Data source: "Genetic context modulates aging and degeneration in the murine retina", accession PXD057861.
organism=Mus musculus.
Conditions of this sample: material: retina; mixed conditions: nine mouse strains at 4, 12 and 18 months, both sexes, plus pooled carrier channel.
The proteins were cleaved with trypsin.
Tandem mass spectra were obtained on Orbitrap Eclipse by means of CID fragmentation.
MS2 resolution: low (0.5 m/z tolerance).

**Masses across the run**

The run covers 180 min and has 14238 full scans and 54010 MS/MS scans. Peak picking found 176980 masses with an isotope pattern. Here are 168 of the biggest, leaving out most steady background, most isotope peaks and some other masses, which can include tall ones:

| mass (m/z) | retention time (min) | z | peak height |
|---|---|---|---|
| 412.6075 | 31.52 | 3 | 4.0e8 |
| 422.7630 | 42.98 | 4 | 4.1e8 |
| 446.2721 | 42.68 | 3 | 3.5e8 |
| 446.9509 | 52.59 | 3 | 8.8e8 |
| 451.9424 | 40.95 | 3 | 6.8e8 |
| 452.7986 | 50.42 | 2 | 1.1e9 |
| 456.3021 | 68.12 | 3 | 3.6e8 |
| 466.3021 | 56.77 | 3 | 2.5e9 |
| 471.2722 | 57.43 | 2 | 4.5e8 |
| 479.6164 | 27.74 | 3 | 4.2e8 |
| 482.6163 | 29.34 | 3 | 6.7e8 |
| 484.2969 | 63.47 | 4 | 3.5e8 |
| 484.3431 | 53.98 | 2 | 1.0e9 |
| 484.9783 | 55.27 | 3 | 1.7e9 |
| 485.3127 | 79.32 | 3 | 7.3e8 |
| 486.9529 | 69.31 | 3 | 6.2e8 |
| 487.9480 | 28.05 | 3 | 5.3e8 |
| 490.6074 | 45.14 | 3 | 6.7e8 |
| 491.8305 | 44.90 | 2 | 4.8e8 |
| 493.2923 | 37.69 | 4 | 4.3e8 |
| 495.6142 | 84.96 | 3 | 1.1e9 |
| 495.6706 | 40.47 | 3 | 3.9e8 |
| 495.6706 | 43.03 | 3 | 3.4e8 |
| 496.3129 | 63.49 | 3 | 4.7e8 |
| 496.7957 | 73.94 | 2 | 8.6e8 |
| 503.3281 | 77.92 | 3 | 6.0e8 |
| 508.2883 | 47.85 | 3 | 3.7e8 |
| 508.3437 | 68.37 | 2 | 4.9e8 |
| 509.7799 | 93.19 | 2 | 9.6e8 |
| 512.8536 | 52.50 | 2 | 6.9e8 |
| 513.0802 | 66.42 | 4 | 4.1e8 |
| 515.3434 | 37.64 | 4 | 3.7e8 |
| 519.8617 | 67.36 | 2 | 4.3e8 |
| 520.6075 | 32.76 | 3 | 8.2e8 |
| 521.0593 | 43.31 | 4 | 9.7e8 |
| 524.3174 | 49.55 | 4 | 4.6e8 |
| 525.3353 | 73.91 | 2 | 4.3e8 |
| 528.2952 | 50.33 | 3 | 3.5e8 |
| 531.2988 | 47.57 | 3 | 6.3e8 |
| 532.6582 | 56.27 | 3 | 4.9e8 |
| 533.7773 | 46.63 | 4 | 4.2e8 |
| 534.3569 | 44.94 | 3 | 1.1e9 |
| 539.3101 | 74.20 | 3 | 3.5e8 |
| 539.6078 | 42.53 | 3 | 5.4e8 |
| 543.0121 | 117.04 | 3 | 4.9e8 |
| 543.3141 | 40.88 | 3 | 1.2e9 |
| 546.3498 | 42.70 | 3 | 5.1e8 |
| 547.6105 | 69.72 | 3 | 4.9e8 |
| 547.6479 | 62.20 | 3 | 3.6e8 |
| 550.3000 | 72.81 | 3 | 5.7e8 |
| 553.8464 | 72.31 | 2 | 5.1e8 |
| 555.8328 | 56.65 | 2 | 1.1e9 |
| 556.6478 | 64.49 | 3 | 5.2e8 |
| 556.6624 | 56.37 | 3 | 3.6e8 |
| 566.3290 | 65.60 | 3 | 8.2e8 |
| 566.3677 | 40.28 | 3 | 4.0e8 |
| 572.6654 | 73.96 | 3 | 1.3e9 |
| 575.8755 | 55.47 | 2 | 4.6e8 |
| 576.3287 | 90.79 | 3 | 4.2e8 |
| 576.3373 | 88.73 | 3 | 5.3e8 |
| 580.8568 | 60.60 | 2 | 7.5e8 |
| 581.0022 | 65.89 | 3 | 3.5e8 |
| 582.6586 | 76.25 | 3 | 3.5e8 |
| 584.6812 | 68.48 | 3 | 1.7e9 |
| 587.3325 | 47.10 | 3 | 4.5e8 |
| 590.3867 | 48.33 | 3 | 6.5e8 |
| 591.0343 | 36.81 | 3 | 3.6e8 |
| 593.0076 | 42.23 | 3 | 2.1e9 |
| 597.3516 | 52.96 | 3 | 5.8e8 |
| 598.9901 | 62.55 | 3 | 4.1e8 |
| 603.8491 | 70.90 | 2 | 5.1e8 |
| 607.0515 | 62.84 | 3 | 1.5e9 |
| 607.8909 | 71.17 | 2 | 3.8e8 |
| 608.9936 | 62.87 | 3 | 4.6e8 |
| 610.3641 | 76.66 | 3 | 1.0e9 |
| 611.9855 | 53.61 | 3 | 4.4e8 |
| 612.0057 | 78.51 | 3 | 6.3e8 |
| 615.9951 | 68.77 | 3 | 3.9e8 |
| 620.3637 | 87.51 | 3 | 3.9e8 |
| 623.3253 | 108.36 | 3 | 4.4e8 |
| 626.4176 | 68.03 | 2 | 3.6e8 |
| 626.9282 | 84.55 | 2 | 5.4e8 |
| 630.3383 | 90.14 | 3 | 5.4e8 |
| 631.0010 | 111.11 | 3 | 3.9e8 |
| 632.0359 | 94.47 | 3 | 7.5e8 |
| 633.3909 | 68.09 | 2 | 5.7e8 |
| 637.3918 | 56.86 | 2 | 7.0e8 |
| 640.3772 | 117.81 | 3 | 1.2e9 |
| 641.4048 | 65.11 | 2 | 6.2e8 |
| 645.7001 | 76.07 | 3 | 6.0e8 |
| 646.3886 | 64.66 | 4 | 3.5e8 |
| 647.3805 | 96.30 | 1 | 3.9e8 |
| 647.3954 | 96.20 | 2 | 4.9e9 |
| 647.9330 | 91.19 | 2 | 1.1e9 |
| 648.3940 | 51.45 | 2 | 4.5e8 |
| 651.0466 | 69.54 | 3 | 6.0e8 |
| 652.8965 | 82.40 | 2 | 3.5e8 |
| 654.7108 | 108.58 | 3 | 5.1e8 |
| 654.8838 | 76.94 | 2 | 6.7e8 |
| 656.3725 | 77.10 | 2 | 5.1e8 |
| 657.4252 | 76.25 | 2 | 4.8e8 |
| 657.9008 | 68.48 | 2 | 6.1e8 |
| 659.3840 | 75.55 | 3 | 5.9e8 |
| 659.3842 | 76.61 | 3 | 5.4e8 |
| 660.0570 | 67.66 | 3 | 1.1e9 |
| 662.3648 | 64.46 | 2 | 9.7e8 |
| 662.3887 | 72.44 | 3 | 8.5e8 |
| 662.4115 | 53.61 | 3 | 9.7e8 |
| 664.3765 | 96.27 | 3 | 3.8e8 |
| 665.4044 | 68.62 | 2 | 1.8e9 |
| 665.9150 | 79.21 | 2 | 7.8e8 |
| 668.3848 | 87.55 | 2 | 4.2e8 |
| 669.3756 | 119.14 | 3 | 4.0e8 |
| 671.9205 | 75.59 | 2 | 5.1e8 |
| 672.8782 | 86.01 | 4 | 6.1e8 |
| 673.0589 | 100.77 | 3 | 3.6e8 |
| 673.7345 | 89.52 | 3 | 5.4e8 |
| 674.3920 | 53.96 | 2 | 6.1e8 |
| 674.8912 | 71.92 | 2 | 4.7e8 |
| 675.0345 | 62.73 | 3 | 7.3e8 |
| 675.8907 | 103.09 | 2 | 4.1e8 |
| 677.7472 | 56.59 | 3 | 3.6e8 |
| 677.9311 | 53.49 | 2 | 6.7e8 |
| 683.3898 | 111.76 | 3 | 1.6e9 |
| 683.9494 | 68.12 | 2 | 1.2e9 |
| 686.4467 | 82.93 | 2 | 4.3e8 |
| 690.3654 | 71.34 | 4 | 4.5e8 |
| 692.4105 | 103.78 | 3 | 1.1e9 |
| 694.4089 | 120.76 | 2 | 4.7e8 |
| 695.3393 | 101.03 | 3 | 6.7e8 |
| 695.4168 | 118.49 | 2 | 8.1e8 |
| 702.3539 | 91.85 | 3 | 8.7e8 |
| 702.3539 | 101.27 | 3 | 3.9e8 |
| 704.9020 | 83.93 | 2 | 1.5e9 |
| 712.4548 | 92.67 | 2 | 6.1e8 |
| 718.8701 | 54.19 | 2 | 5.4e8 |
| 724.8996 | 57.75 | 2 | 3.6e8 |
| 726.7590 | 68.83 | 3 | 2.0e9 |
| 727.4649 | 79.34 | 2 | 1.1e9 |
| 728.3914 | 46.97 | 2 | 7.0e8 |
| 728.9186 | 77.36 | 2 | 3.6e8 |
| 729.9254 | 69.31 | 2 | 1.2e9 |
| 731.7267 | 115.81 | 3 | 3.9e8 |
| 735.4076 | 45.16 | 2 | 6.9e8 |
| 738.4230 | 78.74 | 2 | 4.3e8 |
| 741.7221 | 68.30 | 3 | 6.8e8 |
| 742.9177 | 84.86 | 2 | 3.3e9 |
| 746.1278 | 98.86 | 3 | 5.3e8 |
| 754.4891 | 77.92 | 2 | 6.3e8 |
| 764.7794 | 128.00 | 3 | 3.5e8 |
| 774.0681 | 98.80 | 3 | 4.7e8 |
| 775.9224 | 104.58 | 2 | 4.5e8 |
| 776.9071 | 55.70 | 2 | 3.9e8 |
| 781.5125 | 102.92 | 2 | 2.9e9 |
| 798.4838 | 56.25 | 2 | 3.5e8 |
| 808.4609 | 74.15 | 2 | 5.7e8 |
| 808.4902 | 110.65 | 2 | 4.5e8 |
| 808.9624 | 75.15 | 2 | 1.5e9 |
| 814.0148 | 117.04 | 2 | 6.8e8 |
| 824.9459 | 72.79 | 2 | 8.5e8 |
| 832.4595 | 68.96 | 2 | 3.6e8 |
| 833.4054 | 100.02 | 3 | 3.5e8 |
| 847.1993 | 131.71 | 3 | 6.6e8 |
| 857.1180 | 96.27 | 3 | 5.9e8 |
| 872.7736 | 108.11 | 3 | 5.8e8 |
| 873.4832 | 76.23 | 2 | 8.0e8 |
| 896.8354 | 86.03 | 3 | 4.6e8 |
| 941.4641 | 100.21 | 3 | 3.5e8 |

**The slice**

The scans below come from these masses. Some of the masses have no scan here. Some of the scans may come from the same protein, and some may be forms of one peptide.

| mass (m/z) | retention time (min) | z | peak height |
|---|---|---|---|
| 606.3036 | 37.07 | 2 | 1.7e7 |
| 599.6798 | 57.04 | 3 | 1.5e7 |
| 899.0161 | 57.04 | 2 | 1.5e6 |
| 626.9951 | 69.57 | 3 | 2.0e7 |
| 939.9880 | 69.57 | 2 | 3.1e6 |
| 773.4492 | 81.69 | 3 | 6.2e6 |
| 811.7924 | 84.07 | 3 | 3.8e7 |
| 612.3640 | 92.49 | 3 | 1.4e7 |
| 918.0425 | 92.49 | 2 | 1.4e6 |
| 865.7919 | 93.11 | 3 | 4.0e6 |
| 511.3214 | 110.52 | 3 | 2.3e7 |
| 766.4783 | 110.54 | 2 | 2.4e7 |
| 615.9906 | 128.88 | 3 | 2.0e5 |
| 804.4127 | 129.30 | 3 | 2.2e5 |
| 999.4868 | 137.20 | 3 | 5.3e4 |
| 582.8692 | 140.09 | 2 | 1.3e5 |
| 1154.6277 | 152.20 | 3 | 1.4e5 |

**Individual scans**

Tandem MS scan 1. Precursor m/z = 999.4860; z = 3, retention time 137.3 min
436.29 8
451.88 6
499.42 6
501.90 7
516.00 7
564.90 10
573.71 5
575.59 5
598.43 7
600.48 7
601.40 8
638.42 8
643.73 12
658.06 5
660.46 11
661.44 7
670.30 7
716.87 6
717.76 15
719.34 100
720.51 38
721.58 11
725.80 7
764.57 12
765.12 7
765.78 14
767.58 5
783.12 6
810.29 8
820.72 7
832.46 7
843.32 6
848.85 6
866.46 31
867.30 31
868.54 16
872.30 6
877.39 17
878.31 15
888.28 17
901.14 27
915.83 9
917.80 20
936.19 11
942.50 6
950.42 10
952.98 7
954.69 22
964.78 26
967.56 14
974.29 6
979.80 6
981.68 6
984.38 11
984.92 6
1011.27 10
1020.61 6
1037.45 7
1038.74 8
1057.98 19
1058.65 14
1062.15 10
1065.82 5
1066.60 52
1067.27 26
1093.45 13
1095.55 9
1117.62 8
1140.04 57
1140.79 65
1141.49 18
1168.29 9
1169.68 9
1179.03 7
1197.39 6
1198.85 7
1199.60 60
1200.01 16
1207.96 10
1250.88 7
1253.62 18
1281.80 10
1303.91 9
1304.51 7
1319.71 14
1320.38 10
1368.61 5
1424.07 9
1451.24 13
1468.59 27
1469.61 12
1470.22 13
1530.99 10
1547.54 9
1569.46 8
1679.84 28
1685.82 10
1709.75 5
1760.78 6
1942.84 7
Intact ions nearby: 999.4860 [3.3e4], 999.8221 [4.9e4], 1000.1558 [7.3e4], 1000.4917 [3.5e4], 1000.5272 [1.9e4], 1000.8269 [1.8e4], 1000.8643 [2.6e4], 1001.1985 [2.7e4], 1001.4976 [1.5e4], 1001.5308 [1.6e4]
Peak labels: 436.29 = y3, 719.34 = y5, 720.51 = y5 13C, 725.80 = b12-18(2+), 765.12 = y12(2+), 866.46 = y6, 877.39 = b6, 888.28 = b15(2+), 952.98 = b16(2+), 1037.45 = b7, 1140.04 = b19(2+), 1179.03 = b20-18(2+), 1253.62 = y22(2+), 1468.59 = b12, 1469.61 = b12 13C
Sequence: (tmtpro)-GEGESLC(cam)GTGSEPLPELLFPWTC(cam)R (confidence 90%)

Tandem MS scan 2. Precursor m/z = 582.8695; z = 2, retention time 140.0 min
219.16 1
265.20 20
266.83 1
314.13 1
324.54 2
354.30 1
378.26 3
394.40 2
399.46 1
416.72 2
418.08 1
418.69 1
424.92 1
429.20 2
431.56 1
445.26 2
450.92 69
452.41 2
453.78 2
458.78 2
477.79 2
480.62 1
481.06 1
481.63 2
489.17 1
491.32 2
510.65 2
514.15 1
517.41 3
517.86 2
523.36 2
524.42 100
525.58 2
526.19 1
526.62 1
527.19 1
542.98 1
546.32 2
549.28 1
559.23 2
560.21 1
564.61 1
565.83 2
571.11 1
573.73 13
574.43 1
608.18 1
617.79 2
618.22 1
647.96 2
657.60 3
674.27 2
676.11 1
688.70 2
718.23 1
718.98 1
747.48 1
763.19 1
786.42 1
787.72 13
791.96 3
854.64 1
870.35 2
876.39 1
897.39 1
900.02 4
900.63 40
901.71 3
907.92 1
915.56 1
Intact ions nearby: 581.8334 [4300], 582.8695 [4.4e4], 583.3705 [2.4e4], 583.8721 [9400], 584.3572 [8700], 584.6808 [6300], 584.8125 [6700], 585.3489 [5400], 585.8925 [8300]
Peak labels: 265.20 = y2, 378.26 = y3, 491.32 = y4, 573.73 = precursor-18(2+), 787.72 = b6, 900.63 = b7, 901.71 = b7 13C
Sequence: (tmtpro)-IAGAGLLFV (confidence 99%)

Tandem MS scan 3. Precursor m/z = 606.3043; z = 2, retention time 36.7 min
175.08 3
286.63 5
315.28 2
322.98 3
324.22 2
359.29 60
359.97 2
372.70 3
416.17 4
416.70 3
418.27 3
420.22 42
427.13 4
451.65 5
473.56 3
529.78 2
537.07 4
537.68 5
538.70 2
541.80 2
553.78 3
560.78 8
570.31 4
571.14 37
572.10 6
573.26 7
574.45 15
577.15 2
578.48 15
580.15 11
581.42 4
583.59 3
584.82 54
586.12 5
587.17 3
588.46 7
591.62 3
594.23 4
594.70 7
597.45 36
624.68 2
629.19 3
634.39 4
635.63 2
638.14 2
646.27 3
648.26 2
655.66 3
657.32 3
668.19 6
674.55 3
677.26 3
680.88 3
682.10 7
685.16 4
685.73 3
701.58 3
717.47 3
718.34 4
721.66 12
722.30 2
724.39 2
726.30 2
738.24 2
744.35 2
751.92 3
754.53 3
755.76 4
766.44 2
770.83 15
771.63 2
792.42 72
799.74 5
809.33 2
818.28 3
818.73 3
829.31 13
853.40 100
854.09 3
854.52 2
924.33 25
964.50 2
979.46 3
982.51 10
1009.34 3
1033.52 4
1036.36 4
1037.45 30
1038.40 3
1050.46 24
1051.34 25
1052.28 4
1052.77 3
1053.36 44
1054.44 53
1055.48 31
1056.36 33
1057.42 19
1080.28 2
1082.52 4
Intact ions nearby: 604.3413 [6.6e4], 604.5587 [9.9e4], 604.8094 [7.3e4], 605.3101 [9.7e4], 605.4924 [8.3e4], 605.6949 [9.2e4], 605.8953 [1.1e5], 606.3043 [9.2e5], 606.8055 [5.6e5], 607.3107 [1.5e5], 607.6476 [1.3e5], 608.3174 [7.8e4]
Peak labels: 175.08 = y1, 359.29 = y3, 420.22 = b1, 578.48 = b3, 597.45 = precursor-18(2+), 634.39 = y5, 718.34 = y6-17, 792.42 = y7, 853.40 = b5, 924.33 = b6, 1037.45 = b7, 1038.40 = b7 13C
Sequence: (tmtpro)-DGTC(cam)DALR (confidence 95%)

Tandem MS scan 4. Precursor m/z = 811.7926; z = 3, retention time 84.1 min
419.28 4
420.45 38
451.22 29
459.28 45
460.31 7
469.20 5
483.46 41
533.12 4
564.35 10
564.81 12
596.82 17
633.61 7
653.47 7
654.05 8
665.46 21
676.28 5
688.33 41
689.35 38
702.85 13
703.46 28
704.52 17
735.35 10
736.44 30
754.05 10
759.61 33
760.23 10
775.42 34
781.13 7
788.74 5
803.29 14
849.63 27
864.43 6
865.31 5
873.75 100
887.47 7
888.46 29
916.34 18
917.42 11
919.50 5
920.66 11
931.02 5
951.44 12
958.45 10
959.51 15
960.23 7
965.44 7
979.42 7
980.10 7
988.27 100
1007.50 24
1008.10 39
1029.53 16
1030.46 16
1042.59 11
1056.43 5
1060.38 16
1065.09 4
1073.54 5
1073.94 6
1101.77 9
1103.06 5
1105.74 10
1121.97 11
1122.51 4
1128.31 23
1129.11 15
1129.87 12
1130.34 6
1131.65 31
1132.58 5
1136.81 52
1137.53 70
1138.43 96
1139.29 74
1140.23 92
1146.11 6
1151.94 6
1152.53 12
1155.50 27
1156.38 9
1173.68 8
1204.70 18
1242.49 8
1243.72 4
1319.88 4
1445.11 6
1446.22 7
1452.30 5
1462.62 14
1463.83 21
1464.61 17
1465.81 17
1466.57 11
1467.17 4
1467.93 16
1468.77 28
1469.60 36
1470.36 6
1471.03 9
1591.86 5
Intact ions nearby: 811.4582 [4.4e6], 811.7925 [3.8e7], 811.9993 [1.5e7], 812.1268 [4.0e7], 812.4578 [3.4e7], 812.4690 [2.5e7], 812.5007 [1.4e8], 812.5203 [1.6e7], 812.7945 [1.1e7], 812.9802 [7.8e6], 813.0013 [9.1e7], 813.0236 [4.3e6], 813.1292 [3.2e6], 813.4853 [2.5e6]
Peak labels: 420.45 = b1, 459.28 = y4, 460.31 = y4 13C, 483.46 = b3(2+), 564.81 = y10(2+), 653.47 = b6(2+), 688.33 = y6, 702.85 = b7(2+), 735.35 = y13(2+), 759.61 = b8(2+), 803.29 = y7, 873.75 = b10(2+), 916.34 = y8, 917.42 = y8 13C, 951.44 = y14(2+), 988.27 = b12(2+), 1007.50 = y15(2+) or b13-18(2+), 1029.53 = y9, 1073.94 = b14(2+), 1173.68 = b5-18, 1242.49 = y11, 1468.77 = y13
Sequence: (tmtpro)-DLK(tmtpro)PENVLLDNDGNIR (confidence 99%)

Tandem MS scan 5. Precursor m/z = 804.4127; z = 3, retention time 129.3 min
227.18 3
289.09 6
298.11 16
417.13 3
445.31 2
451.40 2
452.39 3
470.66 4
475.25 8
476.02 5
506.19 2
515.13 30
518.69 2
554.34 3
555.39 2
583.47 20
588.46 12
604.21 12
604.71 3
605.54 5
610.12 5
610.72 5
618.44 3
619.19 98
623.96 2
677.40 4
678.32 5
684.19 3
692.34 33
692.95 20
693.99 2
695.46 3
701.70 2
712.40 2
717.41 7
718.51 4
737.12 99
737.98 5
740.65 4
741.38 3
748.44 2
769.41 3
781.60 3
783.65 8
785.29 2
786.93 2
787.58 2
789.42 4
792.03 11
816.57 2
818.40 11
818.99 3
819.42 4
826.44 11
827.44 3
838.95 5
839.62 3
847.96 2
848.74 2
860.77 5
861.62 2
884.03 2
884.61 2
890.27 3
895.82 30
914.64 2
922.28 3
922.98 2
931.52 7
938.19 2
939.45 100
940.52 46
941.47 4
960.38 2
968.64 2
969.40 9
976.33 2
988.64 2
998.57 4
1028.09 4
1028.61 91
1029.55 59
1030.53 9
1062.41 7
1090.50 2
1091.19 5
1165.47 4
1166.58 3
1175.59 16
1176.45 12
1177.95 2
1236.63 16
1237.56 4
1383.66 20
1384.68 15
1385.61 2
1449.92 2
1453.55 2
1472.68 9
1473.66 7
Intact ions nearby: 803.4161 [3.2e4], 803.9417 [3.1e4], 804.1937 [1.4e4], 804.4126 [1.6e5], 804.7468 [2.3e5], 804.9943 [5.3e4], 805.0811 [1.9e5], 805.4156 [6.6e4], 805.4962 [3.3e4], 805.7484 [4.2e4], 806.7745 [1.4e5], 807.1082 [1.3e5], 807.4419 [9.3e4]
Peak labels: 289.09 = y3, 475.25 = y4, 515.13 = y9(2+), 583.47 = b7(2+), 588.46 = y10(2+), 604.21 = y5, 623.96 = y11(2+), 692.34 = b9(2+), 712.40 = b3, 717.41 = y6, 737.12 = y13(2+), 818.40 = y7, 826.44 = b4, 827.44 = b4 13C, 838.95 = b12-18(2+), 847.96 = b12(2+), 931.52 = y8, 939.45 = b5, 940.52 = b5 13C, 969.40 = b14(2+), 1028.61 = y9, 1029.55 = y9 13C, 1090.50 = b16(2+), 1165.47 = b7, 1166.58 = b7 13C, 1175.59 = y10, 1176.45 = y10 13C, 1236.63 = b8, 1237.56 = b8 13C, 1383.66 = b9, 1384.68 = b9 13C, 1472.68 = y13, 1473.66 = y13 13C
Sequence: (tmtpro)-EYDNLPEAFPITLEWGGR (confidence 99%)

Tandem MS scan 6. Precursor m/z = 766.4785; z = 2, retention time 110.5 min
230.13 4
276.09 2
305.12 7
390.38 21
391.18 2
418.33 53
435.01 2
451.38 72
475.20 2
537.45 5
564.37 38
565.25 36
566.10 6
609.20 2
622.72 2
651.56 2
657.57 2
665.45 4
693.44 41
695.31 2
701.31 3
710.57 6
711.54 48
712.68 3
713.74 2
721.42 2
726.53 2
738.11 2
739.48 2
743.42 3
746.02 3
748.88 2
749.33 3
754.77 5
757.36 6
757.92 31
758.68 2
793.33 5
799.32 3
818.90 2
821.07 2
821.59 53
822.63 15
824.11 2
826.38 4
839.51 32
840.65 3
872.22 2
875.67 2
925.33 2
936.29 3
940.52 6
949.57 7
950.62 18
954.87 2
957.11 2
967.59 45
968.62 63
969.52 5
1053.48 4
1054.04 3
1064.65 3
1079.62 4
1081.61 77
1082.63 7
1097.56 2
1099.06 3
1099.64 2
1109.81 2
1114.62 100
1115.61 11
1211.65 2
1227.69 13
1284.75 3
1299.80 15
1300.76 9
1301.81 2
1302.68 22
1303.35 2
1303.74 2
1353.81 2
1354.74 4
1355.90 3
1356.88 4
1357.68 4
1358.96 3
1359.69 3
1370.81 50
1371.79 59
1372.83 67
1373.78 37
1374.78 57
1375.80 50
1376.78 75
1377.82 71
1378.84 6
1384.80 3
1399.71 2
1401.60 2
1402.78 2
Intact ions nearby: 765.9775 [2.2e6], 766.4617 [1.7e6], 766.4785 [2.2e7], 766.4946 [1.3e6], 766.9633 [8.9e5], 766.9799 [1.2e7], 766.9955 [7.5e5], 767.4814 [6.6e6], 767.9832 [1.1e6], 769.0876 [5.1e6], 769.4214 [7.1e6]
Peak labels: 390.38 = a1, 418.33 = b1, 451.38 = y1, 537.45 = a2, 564.37 = y2, 665.45 = a3, 693.44 = b3, 711.54 = y3, 712.68 = y3 13C, 757.92 = precursor-18(2+), 821.59 = b4, 822.63 = b4 13C, 839.51 = y4, 840.65 = y4 13C, 940.52 = a5, 949.57 = y5-18, 950.62 = y5-17 or b5-18, 967.59 = y5, 968.62 = b5, 969.52 = b5 13C, 1064.65 = b6-17, 1081.61 = b6, 1082.63 = b6 13C, 1097.56 = y6-17, 1114.62 = y6, 1115.61 = y6 13C
Sequence: (tmtpro)-LFQQFLK(tmtpro) (confidence 99%)

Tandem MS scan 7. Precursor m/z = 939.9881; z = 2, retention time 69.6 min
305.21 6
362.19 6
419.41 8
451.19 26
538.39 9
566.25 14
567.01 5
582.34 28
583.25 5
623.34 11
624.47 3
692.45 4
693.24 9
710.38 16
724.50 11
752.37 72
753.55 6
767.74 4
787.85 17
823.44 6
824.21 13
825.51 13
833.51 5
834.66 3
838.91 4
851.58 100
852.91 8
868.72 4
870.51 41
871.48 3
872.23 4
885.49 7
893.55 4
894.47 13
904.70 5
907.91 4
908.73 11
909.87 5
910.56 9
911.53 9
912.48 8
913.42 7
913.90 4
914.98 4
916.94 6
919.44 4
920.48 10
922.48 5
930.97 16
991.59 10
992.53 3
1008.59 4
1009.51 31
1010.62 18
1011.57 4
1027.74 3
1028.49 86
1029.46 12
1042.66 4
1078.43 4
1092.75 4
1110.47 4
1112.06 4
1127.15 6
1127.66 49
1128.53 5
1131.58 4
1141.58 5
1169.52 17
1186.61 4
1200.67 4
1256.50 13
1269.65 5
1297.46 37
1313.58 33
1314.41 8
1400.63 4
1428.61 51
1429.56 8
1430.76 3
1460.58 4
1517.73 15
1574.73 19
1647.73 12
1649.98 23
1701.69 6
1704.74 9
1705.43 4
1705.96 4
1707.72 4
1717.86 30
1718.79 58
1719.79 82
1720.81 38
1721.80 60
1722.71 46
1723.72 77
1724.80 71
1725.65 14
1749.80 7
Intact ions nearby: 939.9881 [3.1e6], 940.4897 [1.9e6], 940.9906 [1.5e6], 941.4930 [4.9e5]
Peak labels: 362.19 = b1, 419.41 = b2, 451.19 = y1, 538.39 = a3, 566.25 = b3, 582.34 = y2, 583.25 = y2 13C, 623.34 = b4, 624.47 = b4 13C, 692.45 = y3-18, 710.38 = y3, 724.50 = a5, 752.37 = b5, 753.55 = b5 13C, 823.44 = a6, 833.51 = b6-18, 834.66 = b6-18 13C, 851.58 = b6, 870.51 = y4, 871.48 = y4 13C, 920.48 = b7-18, 930.97 = precursor-18(2+), 991.59 = b8-18, 992.53 = b8-18 13C, 1009.51 = b8, 1010.62 = b8 13C, 1028.49 = y6, 1029.46 = y6 13C, 1110.47 = y7-17, 1127.66 = y7, 1128.53 = y7 13C, 1141.58 = a9, 1169.52 = b9, 1256.50 = y8, 1269.65 = a10, 1297.46 = b10, 1313.58 = y9, 1314.41 = y9 13C, 1400.63 = a11, 1428.61 = b11, 1429.56 = b11 13C, 1517.73 = y11
Sequence: (tmtpro)-GGFGEVSAC(cam)QMK(tmtpro) (confidence 99%)

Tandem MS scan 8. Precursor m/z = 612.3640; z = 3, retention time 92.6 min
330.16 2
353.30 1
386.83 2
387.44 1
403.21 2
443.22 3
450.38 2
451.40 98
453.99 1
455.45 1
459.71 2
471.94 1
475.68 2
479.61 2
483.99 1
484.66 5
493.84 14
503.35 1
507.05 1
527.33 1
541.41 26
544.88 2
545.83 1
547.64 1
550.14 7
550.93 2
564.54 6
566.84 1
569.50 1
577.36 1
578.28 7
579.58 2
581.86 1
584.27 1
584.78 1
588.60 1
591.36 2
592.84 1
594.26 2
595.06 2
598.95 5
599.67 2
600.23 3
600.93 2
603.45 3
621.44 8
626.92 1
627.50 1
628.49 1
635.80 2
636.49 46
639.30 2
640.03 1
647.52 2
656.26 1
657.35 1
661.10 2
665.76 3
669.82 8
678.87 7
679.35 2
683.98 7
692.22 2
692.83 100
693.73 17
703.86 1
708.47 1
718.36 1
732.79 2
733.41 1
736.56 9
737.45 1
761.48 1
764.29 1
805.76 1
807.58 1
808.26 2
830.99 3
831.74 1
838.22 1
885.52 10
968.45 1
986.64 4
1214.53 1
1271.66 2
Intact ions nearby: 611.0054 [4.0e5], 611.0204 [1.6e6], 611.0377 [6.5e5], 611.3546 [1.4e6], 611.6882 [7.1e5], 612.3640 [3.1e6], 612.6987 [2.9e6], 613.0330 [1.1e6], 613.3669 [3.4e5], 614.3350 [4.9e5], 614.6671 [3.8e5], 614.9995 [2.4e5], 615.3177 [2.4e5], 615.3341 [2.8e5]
Peak labels: 451.40 = y1, 493.84 = b7(2+), 541.41 = b8-18(2+), 564.54 = y2, 578.28 = b3, 598.95 = b9-18(2+), 603.45 = y3-18, 621.44 = y3, 636.49 = b10(2+), 683.98 = b11-18(2+), 692.83 = b11(2+), 736.56 = y4, 737.45 = y4 13C, 885.52 = b6, 986.64 = b7
Sequence: (tmtpro)-SDAPPLTLDGIK(tmtpro) (confidence 99%)

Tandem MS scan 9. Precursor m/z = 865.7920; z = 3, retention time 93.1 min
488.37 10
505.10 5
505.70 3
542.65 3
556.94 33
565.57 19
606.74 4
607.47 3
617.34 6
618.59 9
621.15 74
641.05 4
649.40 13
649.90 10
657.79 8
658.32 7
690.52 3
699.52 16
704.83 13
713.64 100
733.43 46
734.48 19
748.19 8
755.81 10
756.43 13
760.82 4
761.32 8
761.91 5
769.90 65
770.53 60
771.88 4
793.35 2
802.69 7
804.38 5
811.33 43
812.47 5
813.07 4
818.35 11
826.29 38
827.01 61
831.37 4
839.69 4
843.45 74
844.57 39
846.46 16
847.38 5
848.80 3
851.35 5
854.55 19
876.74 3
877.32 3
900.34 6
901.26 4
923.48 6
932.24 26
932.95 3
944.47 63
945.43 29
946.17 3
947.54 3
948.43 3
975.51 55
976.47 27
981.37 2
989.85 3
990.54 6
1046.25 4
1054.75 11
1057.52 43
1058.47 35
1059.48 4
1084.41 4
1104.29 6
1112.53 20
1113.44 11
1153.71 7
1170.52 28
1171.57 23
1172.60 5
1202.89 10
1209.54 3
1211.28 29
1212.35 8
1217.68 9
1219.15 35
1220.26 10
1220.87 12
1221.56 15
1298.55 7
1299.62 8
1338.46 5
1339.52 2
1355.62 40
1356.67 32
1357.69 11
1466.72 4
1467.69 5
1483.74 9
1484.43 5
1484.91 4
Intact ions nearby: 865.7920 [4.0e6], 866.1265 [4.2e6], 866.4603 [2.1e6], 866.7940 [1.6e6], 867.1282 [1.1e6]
Peak labels: 488.37 = y4 or b6(2+), 556.94 = b7(2+), 617.34 = y5, 621.15 = b8(2+), 649.40 = b9(2+), 649.90 = y11(2+), 704.83 = b10-17(2+) or b10-18(2+), 713.64 = b10(2+), 733.43 = b4, 734.48 = b4 13C, 769.90 = b11(2+), 811.33 = y14(2+), 826.29 = b12(2+), 843.45 = y7, 844.57 = y7 13C, 846.46 = b5, 847.38 = b5 13C, 932.24 = y16(2+), 944.47 = y8, 945.43 = y8 13C, 947.54 = a6, 975.51 = b6, 976.47 = b6 13C, 1054.75 = b16(2+), 1057.52 = y9, 1058.47 = y9 13C, 1112.53 = b7, 1113.44 = b7 13C, 1170.52 = y10, 1171.57 = y10 13C, 1211.28 = b19(2+), 1355.62 = y12, 1356.67 = y12 13C, 1466.72 = y13-17, 1467.69 = y13-17 13C, 1483.74 = y13
Sequence: (tmtpro)-AELDLEHQGQLLTPEEVVDR (confidence 99%)

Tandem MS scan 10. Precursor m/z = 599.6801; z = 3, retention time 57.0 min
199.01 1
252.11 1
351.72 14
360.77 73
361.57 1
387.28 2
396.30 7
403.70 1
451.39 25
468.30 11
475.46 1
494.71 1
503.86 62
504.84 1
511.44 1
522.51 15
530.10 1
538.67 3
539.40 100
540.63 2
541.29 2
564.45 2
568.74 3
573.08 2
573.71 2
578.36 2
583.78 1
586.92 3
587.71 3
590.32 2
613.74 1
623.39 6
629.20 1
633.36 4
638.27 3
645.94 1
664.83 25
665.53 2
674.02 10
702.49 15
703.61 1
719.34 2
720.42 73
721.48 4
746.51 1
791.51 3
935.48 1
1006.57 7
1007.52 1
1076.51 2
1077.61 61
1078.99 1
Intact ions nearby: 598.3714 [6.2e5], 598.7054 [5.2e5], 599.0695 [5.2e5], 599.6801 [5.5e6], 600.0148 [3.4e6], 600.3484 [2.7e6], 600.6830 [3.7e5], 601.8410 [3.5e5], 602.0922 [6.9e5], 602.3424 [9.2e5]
Peak labels: 351.72 = y4-18(2+), 360.77 = y4(2+), 396.30 = y5(2+), 451.39 = y1, 468.30 = b6(2+), 503.86 = b7(2+), 522.51 = y2, 539.40 = b8(2+), 587.71 = b9(2+), 623.39 = y3, 638.27 = b10(2+), 664.83 = b11-18(2+), 674.02 = b11(2+), 702.49 = y4-18, 703.61 = y4-18 13C, 720.42 = y4, 721.48 = y4 13C, 791.51 = y5, 1006.57 = b7, 1007.52 = b7 13C, 1077.61 = b8
Sequence: (tmtpro)-GITTEEAAPTAK(tmtpro) (confidence 99%)

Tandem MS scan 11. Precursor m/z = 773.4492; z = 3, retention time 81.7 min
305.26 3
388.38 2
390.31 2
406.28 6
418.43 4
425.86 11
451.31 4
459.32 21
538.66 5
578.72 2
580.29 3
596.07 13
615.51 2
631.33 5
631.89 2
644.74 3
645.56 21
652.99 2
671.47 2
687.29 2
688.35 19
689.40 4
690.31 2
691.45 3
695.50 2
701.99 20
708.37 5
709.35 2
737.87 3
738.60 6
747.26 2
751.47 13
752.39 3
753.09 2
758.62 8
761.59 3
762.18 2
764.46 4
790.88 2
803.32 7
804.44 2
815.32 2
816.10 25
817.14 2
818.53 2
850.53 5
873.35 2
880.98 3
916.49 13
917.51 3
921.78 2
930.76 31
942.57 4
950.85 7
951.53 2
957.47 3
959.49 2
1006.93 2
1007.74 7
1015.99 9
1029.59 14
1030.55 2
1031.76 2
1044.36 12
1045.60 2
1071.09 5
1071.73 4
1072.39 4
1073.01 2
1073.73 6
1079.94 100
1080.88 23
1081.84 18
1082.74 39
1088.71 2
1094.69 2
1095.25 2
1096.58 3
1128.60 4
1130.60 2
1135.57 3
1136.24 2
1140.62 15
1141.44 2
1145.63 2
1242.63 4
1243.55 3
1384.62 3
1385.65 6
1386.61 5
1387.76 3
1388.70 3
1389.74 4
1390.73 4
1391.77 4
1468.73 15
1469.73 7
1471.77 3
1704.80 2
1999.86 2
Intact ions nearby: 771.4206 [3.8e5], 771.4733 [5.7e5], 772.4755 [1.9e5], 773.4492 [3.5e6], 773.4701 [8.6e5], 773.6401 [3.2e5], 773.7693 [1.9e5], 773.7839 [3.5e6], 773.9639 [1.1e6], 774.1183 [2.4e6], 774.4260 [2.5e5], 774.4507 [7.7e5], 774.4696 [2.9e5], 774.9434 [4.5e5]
Compared with scan 4, this peptide measures about 115.03 Da lighter. Recurring here: scan 4's y4, y6, y7, y8, y9, y11 and y13. Shifted by that mass, divided by the ion's charge: scan 4's b3(2+) to 425.86 (b2(2+) here), b6(2+) to 596.07 (b5(2+) here), b7(2+) to 645.56 (b6(2+) here), b8(2+) to 701.99 (b7(2+) here), b10(2+) to 816.10 (b9(2+) here).
Peak labels: 390.31 = a1, 418.43 = b1, 425.86 = b2(2+), 459.32 = y4, 596.07 = b5(2+), 645.56 = b6(2+), 688.35 = y6, 689.40 = y6 13C, 701.99 = b7(2+), 758.62 = b8(2+), 803.32 = y7, 804.44 = y7 13C, 816.10 = b9(2+), 850.53 = b2, 916.49 = y8, 917.51 = y8 13C, 930.76 = b11(2+), 1015.99 = b13(2+), 1029.59 = y9, 1030.55 = y9 13C, 1128.60 = y10, 1242.63 = y11, 1243.55 = y11 13C, 1468.73 = y13, 1469.73 = y13 13C
Sequence: (tmtpro)-LK(tmtpro)PENVLLDNDGNIR (confidence 99%)

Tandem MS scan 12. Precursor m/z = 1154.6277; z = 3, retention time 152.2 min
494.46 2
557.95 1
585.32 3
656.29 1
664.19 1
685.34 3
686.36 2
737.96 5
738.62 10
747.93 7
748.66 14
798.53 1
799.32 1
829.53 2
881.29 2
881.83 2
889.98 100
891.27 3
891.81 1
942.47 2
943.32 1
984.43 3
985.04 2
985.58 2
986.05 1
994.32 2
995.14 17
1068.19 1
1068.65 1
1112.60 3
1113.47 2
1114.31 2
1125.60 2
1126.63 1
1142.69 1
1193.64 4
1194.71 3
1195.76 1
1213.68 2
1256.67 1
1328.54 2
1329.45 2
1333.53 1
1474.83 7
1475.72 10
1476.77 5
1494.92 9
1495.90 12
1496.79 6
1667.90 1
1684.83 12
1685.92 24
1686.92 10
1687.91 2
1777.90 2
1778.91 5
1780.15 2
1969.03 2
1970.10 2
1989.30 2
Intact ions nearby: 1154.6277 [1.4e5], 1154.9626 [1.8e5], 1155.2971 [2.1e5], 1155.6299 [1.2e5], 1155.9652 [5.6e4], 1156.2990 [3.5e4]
Peak labels: 685.34 = y3, 737.96 = b10(2+), 747.93 = y11(2+), 889.98 = y14(2+), 891.27 = b13(2+), 942.47 = b5, 943.32 = b5 13C, 984.43 = b15(2+), 1112.60 = b7, 1113.47 = b7 13C, 1125.60 = y18(2+), 1193.64 = y8, 1194.71 = y8 13C, 1474.83 = b10, 1494.92 = y11, 1684.83 = b12
Sequence: (tmtpro)-EMYTLGITNFPIPGEPGFPLNAIYAK(tmtpro) (confidence 90%)

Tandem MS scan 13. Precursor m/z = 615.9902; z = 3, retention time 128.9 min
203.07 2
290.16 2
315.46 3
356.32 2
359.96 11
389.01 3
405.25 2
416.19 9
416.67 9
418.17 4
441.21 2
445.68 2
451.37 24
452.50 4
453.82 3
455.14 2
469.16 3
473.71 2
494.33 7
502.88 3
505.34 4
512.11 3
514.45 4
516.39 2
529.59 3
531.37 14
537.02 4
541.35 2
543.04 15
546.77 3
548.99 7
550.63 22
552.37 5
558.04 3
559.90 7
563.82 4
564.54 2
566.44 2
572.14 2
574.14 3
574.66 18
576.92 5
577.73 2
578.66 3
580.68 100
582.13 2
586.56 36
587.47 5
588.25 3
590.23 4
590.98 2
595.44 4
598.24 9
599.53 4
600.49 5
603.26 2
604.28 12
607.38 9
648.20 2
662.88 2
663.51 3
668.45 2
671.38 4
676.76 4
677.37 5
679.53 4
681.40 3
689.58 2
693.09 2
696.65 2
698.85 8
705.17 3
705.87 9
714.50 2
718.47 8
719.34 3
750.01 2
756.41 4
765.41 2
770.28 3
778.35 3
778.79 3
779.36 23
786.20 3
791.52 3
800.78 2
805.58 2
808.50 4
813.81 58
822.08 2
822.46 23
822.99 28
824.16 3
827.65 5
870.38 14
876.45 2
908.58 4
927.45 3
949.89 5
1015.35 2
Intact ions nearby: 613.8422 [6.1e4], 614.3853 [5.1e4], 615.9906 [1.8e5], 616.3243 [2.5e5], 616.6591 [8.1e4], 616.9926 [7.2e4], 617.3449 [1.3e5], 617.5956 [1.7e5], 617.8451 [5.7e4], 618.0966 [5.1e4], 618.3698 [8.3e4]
Peak labels: 203.07 = y2, 290.16 = y3, 359.96 = b4(2+), 494.33 = y5, 718.47 = b4, 719.34 = b4 13C, 779.36 = b11(2+), 813.81 = b12-18(2+), 822.46 = b12(2+), 1015.35 = y9
Sequence: (tmtpro)-LTQALDNYEGFSLA (confidence 90%)

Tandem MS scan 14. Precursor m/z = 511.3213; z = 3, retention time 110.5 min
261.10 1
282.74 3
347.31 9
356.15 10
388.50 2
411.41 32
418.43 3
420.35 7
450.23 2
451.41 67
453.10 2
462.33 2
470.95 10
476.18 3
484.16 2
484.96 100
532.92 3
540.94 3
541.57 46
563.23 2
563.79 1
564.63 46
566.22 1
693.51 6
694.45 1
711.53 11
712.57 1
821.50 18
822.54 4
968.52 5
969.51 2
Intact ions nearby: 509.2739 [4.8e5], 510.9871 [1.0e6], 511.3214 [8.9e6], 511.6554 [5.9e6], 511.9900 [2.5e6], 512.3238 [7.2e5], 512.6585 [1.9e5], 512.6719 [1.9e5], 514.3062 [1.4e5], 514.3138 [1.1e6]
The same neutral mass as scan 6, in a different charge state and at about the same time. The peaks in common include that scan's b1, b4, b5, y1, y2 and y3.
Peak labels: 282.74 = y2(2+), 347.31 = b3(2+) or y3-18(2+), 356.15 = y3(2+), 411.41 = b4(2+), 418.43 = b1, 420.35 = y4(2+), 451.41 = y1, 541.57 = b6(2+), 564.63 = y2, 711.53 = y3, 712.57 = y3 13C, 821.50 = b4, 822.54 = b4 13C, 968.52 = b5, 969.51 = b5 13C
Sequence: (tmtpro)-LFQQFLK(tmtpro) (confidence 99%)

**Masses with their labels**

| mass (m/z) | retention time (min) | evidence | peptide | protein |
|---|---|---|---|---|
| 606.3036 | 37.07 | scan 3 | (tmtpro)-DGTC(cam)DALR | Grk1 |
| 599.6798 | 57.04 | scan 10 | (tmtpro)-GITTEEAAPTAK(tmtpro) | Grk1 |
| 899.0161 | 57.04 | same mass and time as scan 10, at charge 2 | (tmtpro)-GITTEEAAPTAK(tmtpro) | Grk1 |
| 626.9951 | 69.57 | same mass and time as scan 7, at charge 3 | (tmtpro)-GGFGEVSAC(cam)QMK(tmtpro) | Grk1 |
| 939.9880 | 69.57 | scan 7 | (tmtpro)-GGFGEVSAC(cam)QMK(tmtpro) | Grk1 |
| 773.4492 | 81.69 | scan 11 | (tmtpro)-LK(tmtpro)PENVLLDNDGNIR | Grk1 |
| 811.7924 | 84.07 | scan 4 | (tmtpro)-DLK(tmtpro)PENVLLDNDGNIR | Grk1 |
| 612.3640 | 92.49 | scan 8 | (tmtpro)-SDAPPLTLDGIK(tmtpro) | Ndufab1 |
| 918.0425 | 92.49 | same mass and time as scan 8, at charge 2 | (tmtpro)-SDAPPLTLDGIK(tmtpro) | Ndufab1 |
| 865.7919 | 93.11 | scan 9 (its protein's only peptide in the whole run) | (tmtpro)-AELDLEHQGQLLTPEEVVDR | Guca1b (rests on one peptide) |
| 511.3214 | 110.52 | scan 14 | (tmtpro)-LFQQFLK(tmtpro) | Grk1 |
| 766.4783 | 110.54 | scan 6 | (tmtpro)-LFQQFLK(tmtpro) | Grk1 |
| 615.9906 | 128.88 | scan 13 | (tmtpro)-LTQALDNYEGFSLA | Herc3 |
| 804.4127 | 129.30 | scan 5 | (tmtpro)-EYDNLPEAFPITLEWGGR | Vcpip1 |
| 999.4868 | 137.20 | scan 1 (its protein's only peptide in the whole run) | (tmtpro)-GEGESLC(cam)GTGSEPLPELLFPWTC(cam)R | Znf513 (rests on one peptide) |
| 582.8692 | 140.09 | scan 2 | (tmtpro)-IAGAGLLFV | Immt |
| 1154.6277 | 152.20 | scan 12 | (tmtpro)-EMYTLGITNFPIPGEPGFPLNAIYAK(tmtpro) | Arpc3 |

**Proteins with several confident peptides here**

- Scans 3, 4, 6, 7, 10, 11 and 14: 6 peptides of Rhodopsin kinase GRK1 (Grk1, Q9WVL4). These scans cover residues 71-77, 199-210, 317-332, 443-450 and 546-557 of its 564 residues.